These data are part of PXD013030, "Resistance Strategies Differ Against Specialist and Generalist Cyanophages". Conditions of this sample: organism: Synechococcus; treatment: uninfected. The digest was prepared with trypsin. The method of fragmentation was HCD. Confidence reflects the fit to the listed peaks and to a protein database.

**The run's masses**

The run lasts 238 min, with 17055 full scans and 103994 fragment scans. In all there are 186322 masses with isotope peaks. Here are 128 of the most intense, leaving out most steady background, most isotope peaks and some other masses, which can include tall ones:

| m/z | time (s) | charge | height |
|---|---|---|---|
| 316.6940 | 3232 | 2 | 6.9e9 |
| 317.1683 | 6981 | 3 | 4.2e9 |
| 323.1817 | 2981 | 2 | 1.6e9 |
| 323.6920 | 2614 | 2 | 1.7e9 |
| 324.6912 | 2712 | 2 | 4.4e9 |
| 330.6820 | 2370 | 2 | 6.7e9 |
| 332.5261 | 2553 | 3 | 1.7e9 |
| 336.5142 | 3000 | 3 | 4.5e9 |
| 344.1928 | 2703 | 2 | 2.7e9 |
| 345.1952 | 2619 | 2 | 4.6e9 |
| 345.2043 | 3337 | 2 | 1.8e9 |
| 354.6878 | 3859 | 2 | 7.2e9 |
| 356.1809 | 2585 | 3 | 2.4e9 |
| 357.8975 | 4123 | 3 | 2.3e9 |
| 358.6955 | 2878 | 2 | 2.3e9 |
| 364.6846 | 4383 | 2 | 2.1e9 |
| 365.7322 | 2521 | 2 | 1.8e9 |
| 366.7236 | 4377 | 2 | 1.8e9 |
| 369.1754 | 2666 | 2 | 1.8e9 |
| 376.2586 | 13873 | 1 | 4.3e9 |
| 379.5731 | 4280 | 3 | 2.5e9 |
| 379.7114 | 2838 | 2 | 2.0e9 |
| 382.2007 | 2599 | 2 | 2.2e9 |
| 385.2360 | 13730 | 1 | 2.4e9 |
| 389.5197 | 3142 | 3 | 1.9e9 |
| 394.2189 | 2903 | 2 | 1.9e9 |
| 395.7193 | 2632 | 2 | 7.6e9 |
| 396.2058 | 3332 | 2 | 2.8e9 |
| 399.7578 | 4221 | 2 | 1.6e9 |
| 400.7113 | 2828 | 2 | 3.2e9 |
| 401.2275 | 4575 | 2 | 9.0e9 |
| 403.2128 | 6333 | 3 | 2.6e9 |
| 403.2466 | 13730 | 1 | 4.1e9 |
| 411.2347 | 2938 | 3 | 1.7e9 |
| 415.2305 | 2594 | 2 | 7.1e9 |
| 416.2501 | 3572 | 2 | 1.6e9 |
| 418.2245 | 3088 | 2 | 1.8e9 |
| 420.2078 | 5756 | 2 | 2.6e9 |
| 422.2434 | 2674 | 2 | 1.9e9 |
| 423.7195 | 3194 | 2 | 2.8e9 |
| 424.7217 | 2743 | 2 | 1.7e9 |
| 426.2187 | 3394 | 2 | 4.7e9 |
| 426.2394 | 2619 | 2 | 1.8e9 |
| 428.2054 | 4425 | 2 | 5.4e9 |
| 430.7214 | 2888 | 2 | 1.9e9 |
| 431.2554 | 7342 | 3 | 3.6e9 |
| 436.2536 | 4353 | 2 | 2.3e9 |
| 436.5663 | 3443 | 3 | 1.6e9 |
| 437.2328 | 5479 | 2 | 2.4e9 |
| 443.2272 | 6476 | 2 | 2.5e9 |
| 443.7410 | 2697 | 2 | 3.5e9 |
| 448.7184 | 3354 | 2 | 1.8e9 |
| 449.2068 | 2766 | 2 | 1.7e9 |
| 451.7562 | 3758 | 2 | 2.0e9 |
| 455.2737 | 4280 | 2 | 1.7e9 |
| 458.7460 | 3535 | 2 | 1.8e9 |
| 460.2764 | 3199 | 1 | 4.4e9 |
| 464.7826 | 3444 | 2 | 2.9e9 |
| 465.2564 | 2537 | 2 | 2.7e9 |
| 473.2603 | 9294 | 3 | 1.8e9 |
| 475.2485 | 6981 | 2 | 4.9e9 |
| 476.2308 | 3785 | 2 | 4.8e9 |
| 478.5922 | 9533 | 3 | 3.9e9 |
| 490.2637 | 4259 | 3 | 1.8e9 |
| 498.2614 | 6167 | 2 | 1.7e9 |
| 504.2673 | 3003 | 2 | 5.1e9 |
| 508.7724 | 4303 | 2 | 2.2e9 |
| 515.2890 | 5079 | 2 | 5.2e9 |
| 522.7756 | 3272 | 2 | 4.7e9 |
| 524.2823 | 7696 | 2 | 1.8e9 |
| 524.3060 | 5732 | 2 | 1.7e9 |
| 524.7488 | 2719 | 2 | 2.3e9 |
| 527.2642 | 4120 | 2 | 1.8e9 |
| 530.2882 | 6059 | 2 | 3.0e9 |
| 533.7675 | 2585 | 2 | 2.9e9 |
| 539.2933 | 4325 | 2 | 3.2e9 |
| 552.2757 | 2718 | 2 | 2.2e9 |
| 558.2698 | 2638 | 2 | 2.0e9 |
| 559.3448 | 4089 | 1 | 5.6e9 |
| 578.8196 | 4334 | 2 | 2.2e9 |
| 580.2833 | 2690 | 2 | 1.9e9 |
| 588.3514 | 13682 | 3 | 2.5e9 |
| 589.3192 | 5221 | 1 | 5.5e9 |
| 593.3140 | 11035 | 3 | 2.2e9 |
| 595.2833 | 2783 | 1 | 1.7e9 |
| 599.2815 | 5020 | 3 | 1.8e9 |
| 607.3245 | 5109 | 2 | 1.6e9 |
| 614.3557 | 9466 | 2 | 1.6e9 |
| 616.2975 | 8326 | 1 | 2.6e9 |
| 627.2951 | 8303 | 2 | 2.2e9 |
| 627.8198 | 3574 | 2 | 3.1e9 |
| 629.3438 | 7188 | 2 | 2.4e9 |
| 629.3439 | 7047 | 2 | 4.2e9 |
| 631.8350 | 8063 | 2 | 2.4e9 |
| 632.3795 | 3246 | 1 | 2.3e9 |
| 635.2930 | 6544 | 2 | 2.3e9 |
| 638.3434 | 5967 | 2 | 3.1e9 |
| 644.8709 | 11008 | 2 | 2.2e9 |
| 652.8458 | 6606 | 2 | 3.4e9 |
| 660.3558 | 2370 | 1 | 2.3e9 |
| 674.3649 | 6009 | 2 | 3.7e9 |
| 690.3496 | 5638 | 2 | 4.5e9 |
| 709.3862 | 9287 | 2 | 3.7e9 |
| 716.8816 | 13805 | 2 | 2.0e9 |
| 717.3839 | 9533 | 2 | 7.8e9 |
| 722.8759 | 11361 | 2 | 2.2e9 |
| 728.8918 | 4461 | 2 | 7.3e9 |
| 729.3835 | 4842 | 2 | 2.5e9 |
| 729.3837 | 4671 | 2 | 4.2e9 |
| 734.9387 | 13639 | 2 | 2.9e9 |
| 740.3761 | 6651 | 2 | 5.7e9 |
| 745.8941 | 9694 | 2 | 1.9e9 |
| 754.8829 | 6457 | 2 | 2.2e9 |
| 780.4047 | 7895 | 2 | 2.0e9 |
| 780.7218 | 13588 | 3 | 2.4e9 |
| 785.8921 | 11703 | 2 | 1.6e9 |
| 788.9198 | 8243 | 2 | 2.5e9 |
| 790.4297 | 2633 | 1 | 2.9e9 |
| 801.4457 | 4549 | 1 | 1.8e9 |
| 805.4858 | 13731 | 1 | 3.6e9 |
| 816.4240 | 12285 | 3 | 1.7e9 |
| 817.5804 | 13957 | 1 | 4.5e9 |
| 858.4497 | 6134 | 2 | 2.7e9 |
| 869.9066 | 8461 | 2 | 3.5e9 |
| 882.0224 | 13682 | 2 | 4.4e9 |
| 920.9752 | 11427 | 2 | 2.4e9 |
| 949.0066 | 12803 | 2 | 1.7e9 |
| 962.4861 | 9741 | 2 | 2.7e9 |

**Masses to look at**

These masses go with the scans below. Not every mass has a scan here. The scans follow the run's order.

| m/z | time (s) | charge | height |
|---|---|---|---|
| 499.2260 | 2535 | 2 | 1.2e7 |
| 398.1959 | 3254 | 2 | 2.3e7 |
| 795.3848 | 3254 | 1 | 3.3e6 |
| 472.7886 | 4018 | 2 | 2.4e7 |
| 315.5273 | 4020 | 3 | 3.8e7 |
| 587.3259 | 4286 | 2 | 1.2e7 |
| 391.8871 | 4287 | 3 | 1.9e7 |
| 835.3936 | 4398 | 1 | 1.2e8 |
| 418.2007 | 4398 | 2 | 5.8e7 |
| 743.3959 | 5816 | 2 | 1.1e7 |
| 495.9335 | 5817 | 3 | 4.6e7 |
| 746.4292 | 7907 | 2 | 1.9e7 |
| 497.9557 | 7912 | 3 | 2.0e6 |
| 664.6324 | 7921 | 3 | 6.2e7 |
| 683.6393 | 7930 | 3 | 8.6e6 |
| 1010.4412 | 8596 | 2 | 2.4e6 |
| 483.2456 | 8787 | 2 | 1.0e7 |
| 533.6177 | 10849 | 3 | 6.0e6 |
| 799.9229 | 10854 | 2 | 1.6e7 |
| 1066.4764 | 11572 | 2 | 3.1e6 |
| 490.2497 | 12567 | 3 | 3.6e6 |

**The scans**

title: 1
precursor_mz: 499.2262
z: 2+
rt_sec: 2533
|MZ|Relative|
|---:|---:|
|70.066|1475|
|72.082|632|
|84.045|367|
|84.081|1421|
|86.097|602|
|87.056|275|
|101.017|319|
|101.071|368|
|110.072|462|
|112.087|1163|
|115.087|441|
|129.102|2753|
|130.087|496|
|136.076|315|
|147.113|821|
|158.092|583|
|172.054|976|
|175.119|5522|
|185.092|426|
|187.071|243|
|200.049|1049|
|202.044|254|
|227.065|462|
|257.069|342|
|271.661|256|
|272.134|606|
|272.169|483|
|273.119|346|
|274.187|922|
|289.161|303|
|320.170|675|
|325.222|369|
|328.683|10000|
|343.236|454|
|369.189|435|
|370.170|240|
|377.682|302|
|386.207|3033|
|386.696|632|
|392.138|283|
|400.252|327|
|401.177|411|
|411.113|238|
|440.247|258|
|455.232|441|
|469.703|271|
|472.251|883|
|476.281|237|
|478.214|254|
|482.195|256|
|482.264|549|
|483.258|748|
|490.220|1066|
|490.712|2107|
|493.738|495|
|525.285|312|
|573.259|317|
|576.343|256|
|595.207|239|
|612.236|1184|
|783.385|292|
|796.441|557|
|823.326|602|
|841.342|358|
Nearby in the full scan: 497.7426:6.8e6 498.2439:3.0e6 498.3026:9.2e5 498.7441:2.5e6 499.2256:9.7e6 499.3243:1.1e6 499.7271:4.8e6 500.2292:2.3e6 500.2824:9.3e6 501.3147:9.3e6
Peak annotations: imm. P 70.066 | a1+ 84.045 | imm. N 87.056 | imm. Q 101.071 | imm. R-NH3 112.087 | y1-NH3+ 158.092 | y1+ 175.119 | b2+ 227.065 | y4++ 271.661 | y2-NH3+ 272.134 | y2+ 289.161 | y5-NH3++ 320.170 | y5++ 328.683 | y3-NH3+ 369.189 | y6-NH3++ 377.682 | p-H2O++ 490.220 | p-NH3++ 490.712 | y4-NH3+ 525.285 | b5-NH3+ 595.207 | b5+ 612.236 | b7+ 823.326
Matches:
- (-17.03)-QDDNRPNR	confident, 99%

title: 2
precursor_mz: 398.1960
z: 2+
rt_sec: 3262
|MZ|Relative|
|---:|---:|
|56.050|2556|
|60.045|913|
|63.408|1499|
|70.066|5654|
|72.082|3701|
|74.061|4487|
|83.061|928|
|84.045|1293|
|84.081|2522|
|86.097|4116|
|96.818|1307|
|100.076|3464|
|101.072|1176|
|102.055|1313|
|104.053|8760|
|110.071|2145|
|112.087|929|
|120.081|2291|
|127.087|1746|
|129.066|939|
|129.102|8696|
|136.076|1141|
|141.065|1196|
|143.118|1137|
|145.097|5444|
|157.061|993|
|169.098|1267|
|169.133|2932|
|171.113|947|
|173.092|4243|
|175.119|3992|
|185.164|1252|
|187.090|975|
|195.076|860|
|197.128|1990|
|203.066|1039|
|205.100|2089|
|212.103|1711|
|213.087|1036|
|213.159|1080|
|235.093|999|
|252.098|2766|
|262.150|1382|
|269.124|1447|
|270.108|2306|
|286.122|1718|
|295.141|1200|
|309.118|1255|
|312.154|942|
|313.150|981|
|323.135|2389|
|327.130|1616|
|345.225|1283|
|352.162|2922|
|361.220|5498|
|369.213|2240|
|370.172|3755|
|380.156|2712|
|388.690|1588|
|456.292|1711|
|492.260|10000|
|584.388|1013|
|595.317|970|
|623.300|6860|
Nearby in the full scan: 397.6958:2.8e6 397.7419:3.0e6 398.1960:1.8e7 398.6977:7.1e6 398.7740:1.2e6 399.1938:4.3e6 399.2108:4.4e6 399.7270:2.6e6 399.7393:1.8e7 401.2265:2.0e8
Peak annotations: imm. S 60.045 | imm. V 72.082 | imm. T 74.061 | imm. M 104.053 | imm. R-NH3 112.087 | a2+ 145.097 | b2+ 173.092 | y1+ 175.119 | y2+ 262.150 | b3-H2O+ 286.122 | y5++ 312.154 | y3+ 361.220 | y4+ 492.260 | y5+ 623.300
Matches:
- ATMMVSR	fairly confident, 95%

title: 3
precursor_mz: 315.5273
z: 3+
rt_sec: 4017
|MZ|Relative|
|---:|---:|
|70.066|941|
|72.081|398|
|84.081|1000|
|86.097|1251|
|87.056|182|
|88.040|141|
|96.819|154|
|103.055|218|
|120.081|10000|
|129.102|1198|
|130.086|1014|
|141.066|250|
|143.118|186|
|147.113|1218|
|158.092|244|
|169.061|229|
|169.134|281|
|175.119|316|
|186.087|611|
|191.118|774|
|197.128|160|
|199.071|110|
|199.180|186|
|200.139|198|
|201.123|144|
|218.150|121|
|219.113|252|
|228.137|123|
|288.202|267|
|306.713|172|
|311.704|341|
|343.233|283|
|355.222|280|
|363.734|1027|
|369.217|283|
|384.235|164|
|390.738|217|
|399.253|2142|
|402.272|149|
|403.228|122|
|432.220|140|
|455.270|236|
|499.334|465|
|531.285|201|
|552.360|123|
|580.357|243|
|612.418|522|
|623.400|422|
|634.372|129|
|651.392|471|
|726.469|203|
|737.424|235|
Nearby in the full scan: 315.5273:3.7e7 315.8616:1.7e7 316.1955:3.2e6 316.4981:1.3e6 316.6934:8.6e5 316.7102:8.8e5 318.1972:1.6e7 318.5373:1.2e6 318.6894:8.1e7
Peak annotations: imm. P 70.066 | imm. V 72.081 | imm. K-NH3 84.081 | imm. L/I 86.097 | imm. N 87.056 | imm. F 120.081 | y1-H2O+ 129.102 | y1-NH3+ 130.086 | y1+ 147.113 | int. AN-CO 158.092 | int. PV-CO 169.134 | int. AN 186.087 | a2+ 191.118 | int. PV 197.128 | b2+ 219.113 | y5++ 306.713 | y3+ 343.233 | y6-NH3++ 355.222 | y6++ 363.734 | int. NLR 384.235 | y7-NH3++ 390.738 | y7++ 399.253 | int. ANLR 455.270 | y4+ 499.334 | y5+ 612.418
Matches:
- FANLRPVK	confident, 99%

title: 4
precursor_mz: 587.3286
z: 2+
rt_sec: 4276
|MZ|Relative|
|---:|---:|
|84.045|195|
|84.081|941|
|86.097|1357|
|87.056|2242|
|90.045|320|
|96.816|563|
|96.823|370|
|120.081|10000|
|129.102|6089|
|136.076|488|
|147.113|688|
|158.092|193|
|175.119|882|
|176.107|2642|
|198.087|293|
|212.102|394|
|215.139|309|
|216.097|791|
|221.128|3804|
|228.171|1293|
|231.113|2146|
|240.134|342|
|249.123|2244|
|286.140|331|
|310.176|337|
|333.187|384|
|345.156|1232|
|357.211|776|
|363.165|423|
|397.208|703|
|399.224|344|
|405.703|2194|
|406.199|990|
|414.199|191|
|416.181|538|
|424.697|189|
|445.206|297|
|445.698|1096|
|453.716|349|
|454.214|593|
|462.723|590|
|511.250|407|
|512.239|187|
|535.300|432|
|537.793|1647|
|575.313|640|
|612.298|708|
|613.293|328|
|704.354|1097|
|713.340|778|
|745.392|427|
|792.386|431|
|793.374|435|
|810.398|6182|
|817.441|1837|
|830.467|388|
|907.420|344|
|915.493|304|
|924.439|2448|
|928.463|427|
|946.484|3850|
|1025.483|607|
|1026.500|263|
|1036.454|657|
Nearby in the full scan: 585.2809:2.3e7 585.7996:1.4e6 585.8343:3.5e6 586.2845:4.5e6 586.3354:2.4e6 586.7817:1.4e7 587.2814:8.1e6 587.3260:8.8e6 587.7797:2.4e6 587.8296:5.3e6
Peak annotations: imm. E-H2O 84.045 | imm. K-NH3 84.081 | imm. L/I 86.097 | y1-NH3+ 158.092 | y1+ 175.119 | b2+ 228.171 | y3+ 333.187 | b3+ 357.211 | y9++ 537.793 | y5+ 575.313 | y6+ 704.354 | y7+ 817.441 | y8-H2O+ 928.463 | y8+ 946.484
Matches:
- VKELEEIGTR	confident, 99%

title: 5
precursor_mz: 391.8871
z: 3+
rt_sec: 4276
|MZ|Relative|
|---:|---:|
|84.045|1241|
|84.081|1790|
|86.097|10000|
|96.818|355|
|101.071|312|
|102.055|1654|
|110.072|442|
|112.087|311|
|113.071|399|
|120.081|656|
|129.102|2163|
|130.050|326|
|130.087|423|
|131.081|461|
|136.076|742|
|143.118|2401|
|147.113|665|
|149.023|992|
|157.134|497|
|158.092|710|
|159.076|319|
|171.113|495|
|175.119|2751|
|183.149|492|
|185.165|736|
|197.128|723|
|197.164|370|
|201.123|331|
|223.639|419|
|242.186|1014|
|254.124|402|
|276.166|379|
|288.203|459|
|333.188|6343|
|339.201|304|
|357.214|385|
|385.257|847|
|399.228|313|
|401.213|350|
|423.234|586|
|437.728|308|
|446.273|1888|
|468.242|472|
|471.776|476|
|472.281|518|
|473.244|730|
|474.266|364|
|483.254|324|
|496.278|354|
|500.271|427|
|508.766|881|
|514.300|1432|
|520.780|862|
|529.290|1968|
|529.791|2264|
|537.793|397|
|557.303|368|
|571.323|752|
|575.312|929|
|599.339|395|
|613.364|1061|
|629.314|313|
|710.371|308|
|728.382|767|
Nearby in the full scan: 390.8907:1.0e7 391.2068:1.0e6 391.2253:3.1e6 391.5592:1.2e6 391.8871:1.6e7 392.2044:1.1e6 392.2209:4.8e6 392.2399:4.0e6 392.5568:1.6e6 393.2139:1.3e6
The same neutral mass as scan 4, at another charge and at about the same time. The peaks in common include scan 4's b3+, y1+, y3+, y5+ and y9++.
Peak annotations: imm. E-H2O 84.045 | imm. K-NH3 84.081 | imm. L/I 86.097 | imm. E 102.055 | imm. R-NH3 112.087 | int. GT-CO 131.081 | int. IG-CO 143.118 | y1-NH3+ 158.092 | int. GT 159.076 | int. IG 171.113 | y1+ 175.119 | y4++ 223.639 | y2+ 276.166 | y3+ 333.188 | b3-H2O+ 339.201 | b3+ 357.214 | y4+ 446.273 | b9++ 500.271 | y9++ 537.793 | y5-H2O+ 557.303 | y5+ 575.312 | b5+ 599.339 | b6-H2O+ 710.371 | b6+ 728.382
Matches:
- VKELEEIGTR	confident, 99%

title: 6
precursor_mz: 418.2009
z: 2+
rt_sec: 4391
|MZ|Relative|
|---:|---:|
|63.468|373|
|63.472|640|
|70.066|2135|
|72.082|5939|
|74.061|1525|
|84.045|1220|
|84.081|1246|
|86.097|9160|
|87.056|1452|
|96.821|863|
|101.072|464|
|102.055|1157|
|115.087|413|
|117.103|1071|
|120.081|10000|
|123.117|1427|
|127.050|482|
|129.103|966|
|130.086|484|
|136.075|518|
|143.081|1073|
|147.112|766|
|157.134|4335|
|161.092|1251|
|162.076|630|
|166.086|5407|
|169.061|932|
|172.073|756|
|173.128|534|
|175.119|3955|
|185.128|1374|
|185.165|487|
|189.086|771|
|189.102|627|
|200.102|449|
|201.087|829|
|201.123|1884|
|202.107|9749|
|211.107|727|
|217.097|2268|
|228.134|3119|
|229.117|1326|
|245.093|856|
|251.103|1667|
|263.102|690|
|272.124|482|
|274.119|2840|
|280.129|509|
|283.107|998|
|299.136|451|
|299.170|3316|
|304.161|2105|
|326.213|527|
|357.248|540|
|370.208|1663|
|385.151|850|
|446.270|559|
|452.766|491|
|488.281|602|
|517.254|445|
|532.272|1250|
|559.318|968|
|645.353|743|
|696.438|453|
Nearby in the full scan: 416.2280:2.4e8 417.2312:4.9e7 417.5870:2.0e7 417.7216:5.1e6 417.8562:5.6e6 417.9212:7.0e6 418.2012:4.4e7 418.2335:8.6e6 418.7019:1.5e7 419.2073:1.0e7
Peak annotations: imm. V 72.082 | imm. E-H2O 84.045 | imm. N 87.056 | imm. Q 101.072 | imm. E 102.055 | imm. F 120.081 | y1+ 166.086 | b2-NH3+ 211.107 | b2+ 228.134 | y2-NH3+ 263.102 | int. AAE 272.124 | y2+ 280.129 | b3+ 299.170 | b4+ 370.208
Matches:
- VQAAEGNF	fairly confident, 95%

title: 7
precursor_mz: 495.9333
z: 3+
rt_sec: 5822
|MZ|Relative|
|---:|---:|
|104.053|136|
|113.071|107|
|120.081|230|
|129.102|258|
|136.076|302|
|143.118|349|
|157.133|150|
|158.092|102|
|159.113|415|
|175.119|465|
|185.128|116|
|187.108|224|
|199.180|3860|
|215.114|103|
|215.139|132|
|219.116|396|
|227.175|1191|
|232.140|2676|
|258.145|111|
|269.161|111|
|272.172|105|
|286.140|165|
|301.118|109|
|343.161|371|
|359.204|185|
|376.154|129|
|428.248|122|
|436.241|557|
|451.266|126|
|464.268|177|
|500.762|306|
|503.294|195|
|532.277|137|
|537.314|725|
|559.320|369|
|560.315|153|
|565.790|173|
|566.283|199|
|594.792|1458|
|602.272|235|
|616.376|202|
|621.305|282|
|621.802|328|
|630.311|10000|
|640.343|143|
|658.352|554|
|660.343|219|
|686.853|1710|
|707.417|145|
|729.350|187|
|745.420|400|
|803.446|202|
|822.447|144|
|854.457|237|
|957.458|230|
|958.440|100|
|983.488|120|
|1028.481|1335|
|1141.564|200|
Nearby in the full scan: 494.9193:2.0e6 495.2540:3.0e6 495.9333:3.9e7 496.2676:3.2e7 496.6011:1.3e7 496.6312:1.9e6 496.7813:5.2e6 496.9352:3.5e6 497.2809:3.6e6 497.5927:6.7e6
Peak annotations: imm. M 104.053 | int. IA-CO 157.133 | y1-NH3+ 158.092 | y1+ 175.119 | int. IA 185.128 | a2+ 199.180 | y2-NH3+ 215.114 | int. LT 215.139 | b2+ 227.175 | y2+ 232.140 | y8++ 436.241 | y9++ 500.762 | y10++ 566.283 | y11++ 594.792 | y12-H2O++ 621.305 | y12-NH3++ 621.802 | y12++ 630.311 | y6-H2O+ 640.343 | y6+ 658.352 | y13++ 686.853 | y9-NH3+ 983.488
Matches:
- IIAGMEGRPLTDGR	confident, 99%

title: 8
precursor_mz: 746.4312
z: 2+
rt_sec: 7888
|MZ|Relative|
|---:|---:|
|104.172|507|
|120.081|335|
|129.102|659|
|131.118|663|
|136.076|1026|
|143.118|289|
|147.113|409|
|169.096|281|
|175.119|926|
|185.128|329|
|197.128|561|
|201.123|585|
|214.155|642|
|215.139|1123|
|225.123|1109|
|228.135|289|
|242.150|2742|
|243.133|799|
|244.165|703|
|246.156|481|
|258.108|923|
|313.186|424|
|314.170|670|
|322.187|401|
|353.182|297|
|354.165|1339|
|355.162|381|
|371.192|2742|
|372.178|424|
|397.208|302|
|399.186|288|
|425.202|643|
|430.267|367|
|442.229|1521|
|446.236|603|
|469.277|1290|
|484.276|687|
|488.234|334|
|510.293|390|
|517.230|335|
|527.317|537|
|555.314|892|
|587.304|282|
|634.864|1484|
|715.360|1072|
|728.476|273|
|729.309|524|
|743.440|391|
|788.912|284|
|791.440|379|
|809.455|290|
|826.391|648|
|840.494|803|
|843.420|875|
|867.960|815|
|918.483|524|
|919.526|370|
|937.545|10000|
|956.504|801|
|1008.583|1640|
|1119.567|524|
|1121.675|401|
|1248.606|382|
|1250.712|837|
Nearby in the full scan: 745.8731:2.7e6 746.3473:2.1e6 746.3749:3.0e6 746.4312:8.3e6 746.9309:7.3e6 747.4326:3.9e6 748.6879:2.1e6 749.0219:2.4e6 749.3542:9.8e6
Peak annotations: y1-H2O+ 129.102 | y1+ 147.113 | int. AP 169.096 | int. LA 185.128 | a2+ 214.155 | int. EL-CO 215.139 | b2-NH3+ 225.123 | int. VQ 228.135 | b2+ 242.150 | int. EL 243.133 | int. QE 258.108 | int. ELA 314.170 | b3-H2O+ 353.182 | b3-NH3+ 354.165 | b3+ 371.192 | int. QELA 442.229 | y9++ 469.277 | b4+ 484.276 | a5+ 527.317 | b5+ 555.314 | y7+ 743.440 | y8+ 840.494 | y9+ 937.545 | y10+ 1008.583 | y11+ 1121.675 | y12+ 1250.712
Matches:
- LQELAPPGAVQQLK	confident, 99%

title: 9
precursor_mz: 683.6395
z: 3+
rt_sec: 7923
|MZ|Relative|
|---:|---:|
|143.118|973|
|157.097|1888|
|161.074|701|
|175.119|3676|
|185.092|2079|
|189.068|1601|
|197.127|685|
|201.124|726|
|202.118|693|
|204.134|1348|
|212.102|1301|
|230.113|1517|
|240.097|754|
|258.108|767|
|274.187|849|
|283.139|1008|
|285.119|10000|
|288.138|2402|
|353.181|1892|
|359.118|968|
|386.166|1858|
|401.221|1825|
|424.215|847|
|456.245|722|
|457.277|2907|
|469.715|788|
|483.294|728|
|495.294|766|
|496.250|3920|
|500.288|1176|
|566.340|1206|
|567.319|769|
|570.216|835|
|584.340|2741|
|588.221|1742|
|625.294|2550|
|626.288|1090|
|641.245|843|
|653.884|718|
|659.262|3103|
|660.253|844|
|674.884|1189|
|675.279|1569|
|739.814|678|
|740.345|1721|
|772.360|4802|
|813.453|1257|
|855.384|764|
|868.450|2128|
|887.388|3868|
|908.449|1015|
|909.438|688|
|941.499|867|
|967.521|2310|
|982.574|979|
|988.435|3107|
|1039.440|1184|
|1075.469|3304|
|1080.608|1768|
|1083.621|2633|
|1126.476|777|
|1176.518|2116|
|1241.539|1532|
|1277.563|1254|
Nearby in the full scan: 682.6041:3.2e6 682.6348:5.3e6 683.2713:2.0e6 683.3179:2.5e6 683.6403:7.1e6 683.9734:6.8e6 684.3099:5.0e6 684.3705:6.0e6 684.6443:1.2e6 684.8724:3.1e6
Peak annotations: y1+ 175.119 | a2+ 202.118 | b2-H2O+ 212.102 | b2+ 230.113 | b3-H2O+ 283.139 | int. ADGD 359.118 | y4+ 496.250 | b6-H2O+ 570.216 | b6+ 588.221 | y5+ 625.294 | b7+ 659.262 | b9-H2O+ 855.384 | y7+ 887.388 | y8+ 988.435 | y9+ 1075.469 | y10+ 1176.518
Matches:
- (+57.02)-ATADGDALTTSTDFEGTYR	leaning, 65%

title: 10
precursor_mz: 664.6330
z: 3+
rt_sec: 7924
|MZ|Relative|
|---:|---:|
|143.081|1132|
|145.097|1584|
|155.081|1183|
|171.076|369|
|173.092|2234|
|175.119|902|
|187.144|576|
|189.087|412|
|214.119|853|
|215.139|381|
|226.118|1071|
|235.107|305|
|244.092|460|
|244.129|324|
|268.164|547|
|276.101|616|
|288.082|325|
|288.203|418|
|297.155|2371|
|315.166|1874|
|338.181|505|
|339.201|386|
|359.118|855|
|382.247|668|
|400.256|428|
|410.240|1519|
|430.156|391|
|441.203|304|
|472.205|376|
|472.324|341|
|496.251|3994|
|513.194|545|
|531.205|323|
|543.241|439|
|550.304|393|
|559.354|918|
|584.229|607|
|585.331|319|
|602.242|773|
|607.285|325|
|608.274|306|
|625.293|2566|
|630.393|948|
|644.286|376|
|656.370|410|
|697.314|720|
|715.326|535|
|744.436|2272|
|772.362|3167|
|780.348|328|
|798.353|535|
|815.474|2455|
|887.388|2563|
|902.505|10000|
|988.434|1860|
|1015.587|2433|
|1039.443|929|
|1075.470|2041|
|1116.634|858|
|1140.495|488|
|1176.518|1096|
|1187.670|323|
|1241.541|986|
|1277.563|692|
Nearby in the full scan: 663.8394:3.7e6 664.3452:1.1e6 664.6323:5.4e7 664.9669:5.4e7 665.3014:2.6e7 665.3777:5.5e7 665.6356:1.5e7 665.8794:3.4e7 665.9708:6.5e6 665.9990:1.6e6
Peak annotations: a2+ 145.097 | b2-H2O+ 155.081 | int. TS-H2O 171.076 | b2+ 173.092 | y1+ 175.119 | int. LT-CO 187.144 | int. TS 189.087 | int. LT 215.139 | b3-H2O+ 226.118 | int. ADG 244.092 | b3+ 244.129 | int. DGD 288.082 | y2+ 338.181 | int. ADGD 359.118 | y4+ 496.251 | b6-H2O+ 513.194 | b6+ 531.205 | b7-H2O+ 584.229 | b7+ 602.242 | y5-H2O+ 607.285 | y5+ 625.293 | b8-H2O+ 697.314 | b8+ 715.326 | y6+ 772.362 | y14-NH3++ 780.348 | y7+ 887.388 | y8+ 988.434 | y9+ 1075.470 | y10+ 1176.518 | y11+ 1277.563
Matches:
- ATADGDALTTSTDFEGTYR	confident, 99%
Looks chimeric with: AAATISANASAIIR [z=2] - b2+ 143.081 | b3+ 214.119 | y2+ 288.203 | b4+ 315.166 | y4+ 472.324 | y5+ 559.354 | y6+ 630.393 | y7+ 744.436 | y8+ 815.474 | y9+ 902.505 | y10+ 1015.587 | y11+ 1116.634 | y12+ 1187.670

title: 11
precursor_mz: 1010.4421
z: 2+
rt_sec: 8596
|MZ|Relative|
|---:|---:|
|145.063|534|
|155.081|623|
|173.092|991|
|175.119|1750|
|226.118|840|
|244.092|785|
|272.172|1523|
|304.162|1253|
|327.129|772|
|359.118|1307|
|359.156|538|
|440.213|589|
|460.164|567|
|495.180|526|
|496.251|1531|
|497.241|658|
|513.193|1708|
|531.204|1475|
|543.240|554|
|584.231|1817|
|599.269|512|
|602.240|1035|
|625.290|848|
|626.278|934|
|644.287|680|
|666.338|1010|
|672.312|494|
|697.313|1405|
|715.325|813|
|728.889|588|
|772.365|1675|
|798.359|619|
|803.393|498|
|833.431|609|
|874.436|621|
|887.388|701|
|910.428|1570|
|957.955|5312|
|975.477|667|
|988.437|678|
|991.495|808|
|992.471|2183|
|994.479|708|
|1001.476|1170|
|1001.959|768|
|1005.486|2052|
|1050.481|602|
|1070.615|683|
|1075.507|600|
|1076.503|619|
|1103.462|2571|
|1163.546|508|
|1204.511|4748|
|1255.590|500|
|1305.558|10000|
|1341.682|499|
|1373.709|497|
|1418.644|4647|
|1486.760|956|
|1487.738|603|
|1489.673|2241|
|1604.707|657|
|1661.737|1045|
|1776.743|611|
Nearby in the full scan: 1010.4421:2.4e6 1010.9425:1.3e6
Compared with scan 10, the neutral mass is about 27.99 Da heavier. Shared peaks include scan 10's b7+, b8+, y1+, y4+, y5+, y6+, y7+ and y8+. Moved by the same mass: that scan's y9+ to 1103.462, y10+ to 1204.511, y11+ to 1305.558.
Peak annotations: b2-H2O+ 155.081 | b2+ 173.092 | y1+ 175.119 | b3-H2O+ 226.118 | int. ADG 244.092 | int. ADGD 359.118 | b4+ 359.156 | y4+ 496.251 | b6-H2O+ 513.193 | b6+ 531.204 | b7-H2O+ 584.231 | b7+ 602.240 | y5+ 625.290 | b8-H2O+ 697.313 | b8+ 715.325 | y6+ 772.365 | b9-H2O+ 798.359 | y7+ 887.388 | y8+ 988.437 | y9+ 1103.462 | y10+ 1204.511 | y11+ 1305.558 | y12+ 1418.644 | y13+ 1489.673 | y14+ 1604.707 | y15+ 1661.737 | y16+ 1776.743
Matches:
- ATADGDALTTS(+27.99)TDFEGTYR	fairly confident, 85%

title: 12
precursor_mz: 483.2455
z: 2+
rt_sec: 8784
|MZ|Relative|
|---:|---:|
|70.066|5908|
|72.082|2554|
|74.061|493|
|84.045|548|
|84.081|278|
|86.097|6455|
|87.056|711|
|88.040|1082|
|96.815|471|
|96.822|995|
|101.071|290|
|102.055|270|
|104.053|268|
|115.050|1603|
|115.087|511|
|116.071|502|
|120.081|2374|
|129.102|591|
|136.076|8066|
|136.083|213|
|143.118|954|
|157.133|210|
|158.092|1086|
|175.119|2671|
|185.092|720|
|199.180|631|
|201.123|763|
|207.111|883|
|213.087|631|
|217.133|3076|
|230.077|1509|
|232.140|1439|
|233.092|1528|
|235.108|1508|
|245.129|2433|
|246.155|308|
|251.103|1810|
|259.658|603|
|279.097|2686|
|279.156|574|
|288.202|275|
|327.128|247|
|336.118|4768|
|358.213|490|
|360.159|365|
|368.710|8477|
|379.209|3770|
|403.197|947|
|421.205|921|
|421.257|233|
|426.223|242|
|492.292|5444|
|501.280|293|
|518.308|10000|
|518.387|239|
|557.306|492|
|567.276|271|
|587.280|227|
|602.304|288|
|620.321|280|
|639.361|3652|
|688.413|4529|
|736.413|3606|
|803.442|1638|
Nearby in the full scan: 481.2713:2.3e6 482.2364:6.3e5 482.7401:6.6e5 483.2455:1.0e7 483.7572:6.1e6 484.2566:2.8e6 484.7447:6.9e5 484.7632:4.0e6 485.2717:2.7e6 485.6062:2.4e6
Peak annotations: imm. P 70.066 | imm. L/I 86.097 | a2+ 87.056 | imm. D 88.040 | b2+ 115.050 | imm. F 120.081 | y1-NH3+ 158.092 | y1+ 175.119 | int. DP-CO 185.092 | int. DP 213.087 | int. PF-CO 217.133 | b3+ 230.077 | y2+ 232.140 | int. PF 245.129 | b4+ 327.128 | int. PFL 358.213 | y6++ 368.710 | y3+ 379.209 | y7++ 426.223 | y4+ 492.292 | b6+ 587.280 | y5+ 639.361 | y6+ 736.413
Matches:
- GGDPFLFGR	confident, 99%

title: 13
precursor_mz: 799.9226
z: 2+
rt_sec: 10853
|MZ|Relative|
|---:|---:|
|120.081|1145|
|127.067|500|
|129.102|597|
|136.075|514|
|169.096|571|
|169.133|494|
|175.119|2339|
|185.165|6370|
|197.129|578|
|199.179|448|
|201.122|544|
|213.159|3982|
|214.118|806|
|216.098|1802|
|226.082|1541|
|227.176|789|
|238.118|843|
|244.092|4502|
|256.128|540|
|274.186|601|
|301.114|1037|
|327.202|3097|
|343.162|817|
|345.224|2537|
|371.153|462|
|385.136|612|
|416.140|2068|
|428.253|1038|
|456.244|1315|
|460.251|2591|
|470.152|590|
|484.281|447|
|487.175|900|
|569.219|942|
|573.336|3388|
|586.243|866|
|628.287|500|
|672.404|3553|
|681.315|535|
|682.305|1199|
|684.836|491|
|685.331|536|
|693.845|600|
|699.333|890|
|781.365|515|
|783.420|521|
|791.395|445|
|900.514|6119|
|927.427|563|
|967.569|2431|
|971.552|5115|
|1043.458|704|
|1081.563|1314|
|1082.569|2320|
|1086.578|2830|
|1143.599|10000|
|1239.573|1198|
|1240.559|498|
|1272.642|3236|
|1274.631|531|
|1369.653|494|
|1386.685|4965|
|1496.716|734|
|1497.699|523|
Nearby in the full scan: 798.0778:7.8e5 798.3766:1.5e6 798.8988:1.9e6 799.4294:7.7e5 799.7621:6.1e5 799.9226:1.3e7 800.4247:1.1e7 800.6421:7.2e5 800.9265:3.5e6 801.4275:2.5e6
Peak annotations: y1+ 175.119 | a2+ 185.165 | b2+ 213.159 | int. VN 214.118 | int. NE-CO 216.098 | int. NE-H2O 226.082 | int. NE 244.092 | y2+ 274.186 | int. NEG 301.114 | b3+ 327.202 | int. VNE 343.162 | y3+ 345.224 | int. NEGD 416.140 | a4+ 428.253 | b4+ 456.244 | y4+ 460.251 | y5+ 573.336 | b6+ 628.287 | y6+ 672.404 | b7-H2O+ 681.315 | b7-NH3+ 682.305 | y13-H2O++ 684.836 | y13-NH3++ 685.331 | y13++ 693.845 | b7+ 699.333 | b8-NH3+ 781.365 | y8+ 900.514 | y9+ 971.552 | y10+ 1086.578 | y11+ 1143.599 | y12+ 1272.642 | y13-NH3+ 1369.653 | y13+ 1386.685
Matches:
- LVNEGDAVEVLDAVR	confident, 99%

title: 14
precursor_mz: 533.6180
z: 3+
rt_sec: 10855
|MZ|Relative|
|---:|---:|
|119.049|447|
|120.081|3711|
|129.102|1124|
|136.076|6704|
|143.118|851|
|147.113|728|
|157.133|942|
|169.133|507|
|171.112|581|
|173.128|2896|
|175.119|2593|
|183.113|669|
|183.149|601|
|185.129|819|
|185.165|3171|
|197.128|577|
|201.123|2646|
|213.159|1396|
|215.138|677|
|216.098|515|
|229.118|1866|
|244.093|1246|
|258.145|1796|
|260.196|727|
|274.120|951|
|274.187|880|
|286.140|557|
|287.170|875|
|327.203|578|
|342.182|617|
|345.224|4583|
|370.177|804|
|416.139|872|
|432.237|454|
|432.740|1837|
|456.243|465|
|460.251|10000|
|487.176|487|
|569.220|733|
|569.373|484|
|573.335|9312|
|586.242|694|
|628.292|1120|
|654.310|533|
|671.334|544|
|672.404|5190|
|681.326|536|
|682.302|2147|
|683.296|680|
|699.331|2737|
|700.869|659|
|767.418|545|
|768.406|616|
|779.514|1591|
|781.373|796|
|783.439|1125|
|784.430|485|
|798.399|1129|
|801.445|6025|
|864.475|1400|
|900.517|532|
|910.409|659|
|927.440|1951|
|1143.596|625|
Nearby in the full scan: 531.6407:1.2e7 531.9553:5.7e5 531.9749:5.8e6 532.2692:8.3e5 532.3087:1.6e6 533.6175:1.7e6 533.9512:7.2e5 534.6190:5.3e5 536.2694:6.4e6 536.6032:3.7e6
The same neutral mass as scan 13, at another charge and at about the same time. Recurring here: that scan's y1+, y2+, y3+, y4+, y5+, y6+, y8+ and y11+.
Peak annotations: int. AV-CO 143.118 | int. AV 171.112 | y1+ 175.119 | a2+ 185.165 | int. VE-CO 201.123 | b2+ 213.159 | int. NE-CO 216.098 | int. VE 229.118 | int. NE 244.093 | y2+ 274.187 | int. DAV 286.140 | y5++ 287.170 | b3+ 327.203 | y3+ 345.224 | int. NEGD 416.139 | b4+ 456.243 | y4+ 460.251 | y5+ 573.335 | b6+ 628.292 | a7+ 671.334 | y6+ 672.404 | b7-H2O+ 681.326 | b7-NH3+ 682.302 | b7+ 699.331 | b8-NH3+ 781.373 | y7-H2O+ 783.439 | b8+ 798.399 | y7+ 801.445 | y8+ 900.517 | b9-NH3+ 910.409 | b9+ 927.440 | y11+ 1143.596
Matches:
- LVNEGDAVEVLDAVR	confident, 99%

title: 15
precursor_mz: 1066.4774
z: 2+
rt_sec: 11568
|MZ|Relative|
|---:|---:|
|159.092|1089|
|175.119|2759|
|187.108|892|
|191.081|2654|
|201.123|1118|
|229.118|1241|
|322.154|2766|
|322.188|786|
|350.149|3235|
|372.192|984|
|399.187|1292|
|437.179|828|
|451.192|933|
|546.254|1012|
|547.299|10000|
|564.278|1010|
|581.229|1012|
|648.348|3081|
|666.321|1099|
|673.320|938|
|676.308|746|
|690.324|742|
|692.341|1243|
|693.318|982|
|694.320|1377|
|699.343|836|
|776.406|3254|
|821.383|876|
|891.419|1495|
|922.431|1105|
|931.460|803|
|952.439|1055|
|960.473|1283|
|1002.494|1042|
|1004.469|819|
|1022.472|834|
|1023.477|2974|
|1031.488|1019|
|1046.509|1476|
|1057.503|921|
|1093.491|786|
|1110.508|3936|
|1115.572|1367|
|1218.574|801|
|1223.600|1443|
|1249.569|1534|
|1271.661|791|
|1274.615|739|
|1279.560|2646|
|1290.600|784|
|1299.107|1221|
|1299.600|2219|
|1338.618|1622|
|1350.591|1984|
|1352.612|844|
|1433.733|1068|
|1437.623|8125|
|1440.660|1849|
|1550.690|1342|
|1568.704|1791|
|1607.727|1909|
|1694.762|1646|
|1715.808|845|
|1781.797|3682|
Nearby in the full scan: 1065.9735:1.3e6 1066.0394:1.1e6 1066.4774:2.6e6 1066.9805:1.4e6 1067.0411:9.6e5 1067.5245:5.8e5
Peak annotations: y1+ 175.119 | a2+ 201.123 | b2+ 229.118 | b4-H2O+ 399.187 | y3+ 451.192 | b5-H2O+ 546.254 | y4+ 564.278 | y5+ 692.341 | b6+ 693.318 | y6+ 821.383 | y7+ 922.431 | y16++ 952.439 | b9-H2O+ 1004.469 | b9+ 1022.472 | y8+ 1023.477 | y9-CH4SO+ 1046.509 | p-H2O++ 1057.503 | y9-NH3+ 1093.491 | y9+ 1110.508 | y10+ 1223.600 | y11+ 1338.618 | b13+ 1440.660 | b14-H2O+ 1550.690 | b14+ 1568.704 | y14+ 1715.808
Matches:
- DLTSFETDLSTTEQLM(+15.99)ER	fairly confident, 90%

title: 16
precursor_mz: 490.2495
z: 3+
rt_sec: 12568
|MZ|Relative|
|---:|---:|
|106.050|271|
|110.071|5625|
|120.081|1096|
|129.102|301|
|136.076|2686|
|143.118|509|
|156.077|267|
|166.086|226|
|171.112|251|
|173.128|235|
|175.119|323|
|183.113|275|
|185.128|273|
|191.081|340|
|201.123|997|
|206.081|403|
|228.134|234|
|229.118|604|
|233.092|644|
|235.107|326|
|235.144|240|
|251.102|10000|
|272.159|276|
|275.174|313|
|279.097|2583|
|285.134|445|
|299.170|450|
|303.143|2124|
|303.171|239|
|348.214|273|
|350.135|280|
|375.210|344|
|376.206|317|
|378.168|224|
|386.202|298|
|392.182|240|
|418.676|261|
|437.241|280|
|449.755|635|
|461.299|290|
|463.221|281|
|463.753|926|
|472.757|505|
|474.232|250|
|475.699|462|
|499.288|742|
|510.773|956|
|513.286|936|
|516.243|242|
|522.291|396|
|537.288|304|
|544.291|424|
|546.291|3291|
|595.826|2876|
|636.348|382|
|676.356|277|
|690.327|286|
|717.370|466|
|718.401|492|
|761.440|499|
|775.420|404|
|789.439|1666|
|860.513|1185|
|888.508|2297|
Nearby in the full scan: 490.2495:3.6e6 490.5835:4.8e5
Peak annotations: imm. H 110.071 | imm. F 120.081 | imm. Y 136.076 | int. VA-CO 143.118 | y1+ 166.086 | int. VA 171.112 | a2+ 251.102 | b2+ 279.097 | y2-H2O+ 285.134 | y2+ 303.143 | int. AFR 375.210 | b3+ 378.168 | y7++ 437.241 | y8++ 510.773 | y9++ 546.291 | y10++ 595.826 | y6+ 717.370
Matches:
- DYVAFRPFGIHF	confident, 99%

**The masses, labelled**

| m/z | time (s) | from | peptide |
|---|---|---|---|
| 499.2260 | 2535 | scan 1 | (-17.03)-QDDNRPNR |
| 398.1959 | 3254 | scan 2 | ATMMVSR |
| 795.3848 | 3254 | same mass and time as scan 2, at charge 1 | ATMMVSR |
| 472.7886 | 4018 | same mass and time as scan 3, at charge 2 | FANLRPVK |
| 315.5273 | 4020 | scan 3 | FANLRPVK |
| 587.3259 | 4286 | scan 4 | VKELEEIGTR |
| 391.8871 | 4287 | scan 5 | VKELEEIGTR |
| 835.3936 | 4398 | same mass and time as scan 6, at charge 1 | VQAAEGNF |
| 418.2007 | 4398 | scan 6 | VQAAEGNF |
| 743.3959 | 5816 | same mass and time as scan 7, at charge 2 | IIAGMEGRPLTDGR |
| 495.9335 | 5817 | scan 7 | IIAGMEGRPLTDGR |
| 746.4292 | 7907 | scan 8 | LQELAPPGAVQQLK |
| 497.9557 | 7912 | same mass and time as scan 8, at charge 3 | LQELAPPGAVQQLK |
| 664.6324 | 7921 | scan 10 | ATADGDALTTSTDFEGTYR |
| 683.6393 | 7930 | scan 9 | (+57.02)-ATADGDALTTSTDFEGTYR (uncertain) |
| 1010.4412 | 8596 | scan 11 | ATADGDALTTS(+27.99)TDFEGTYR |
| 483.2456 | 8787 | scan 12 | GGDPFLFGR |
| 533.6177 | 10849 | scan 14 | LVNEGDAVEVLDAVR |
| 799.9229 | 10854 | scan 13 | LVNEGDAVEVLDAVR |
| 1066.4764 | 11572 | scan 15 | DLTSFETDLSTTEQLM(+15.99)ER |
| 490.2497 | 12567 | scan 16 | DYVAFRPFGIHF |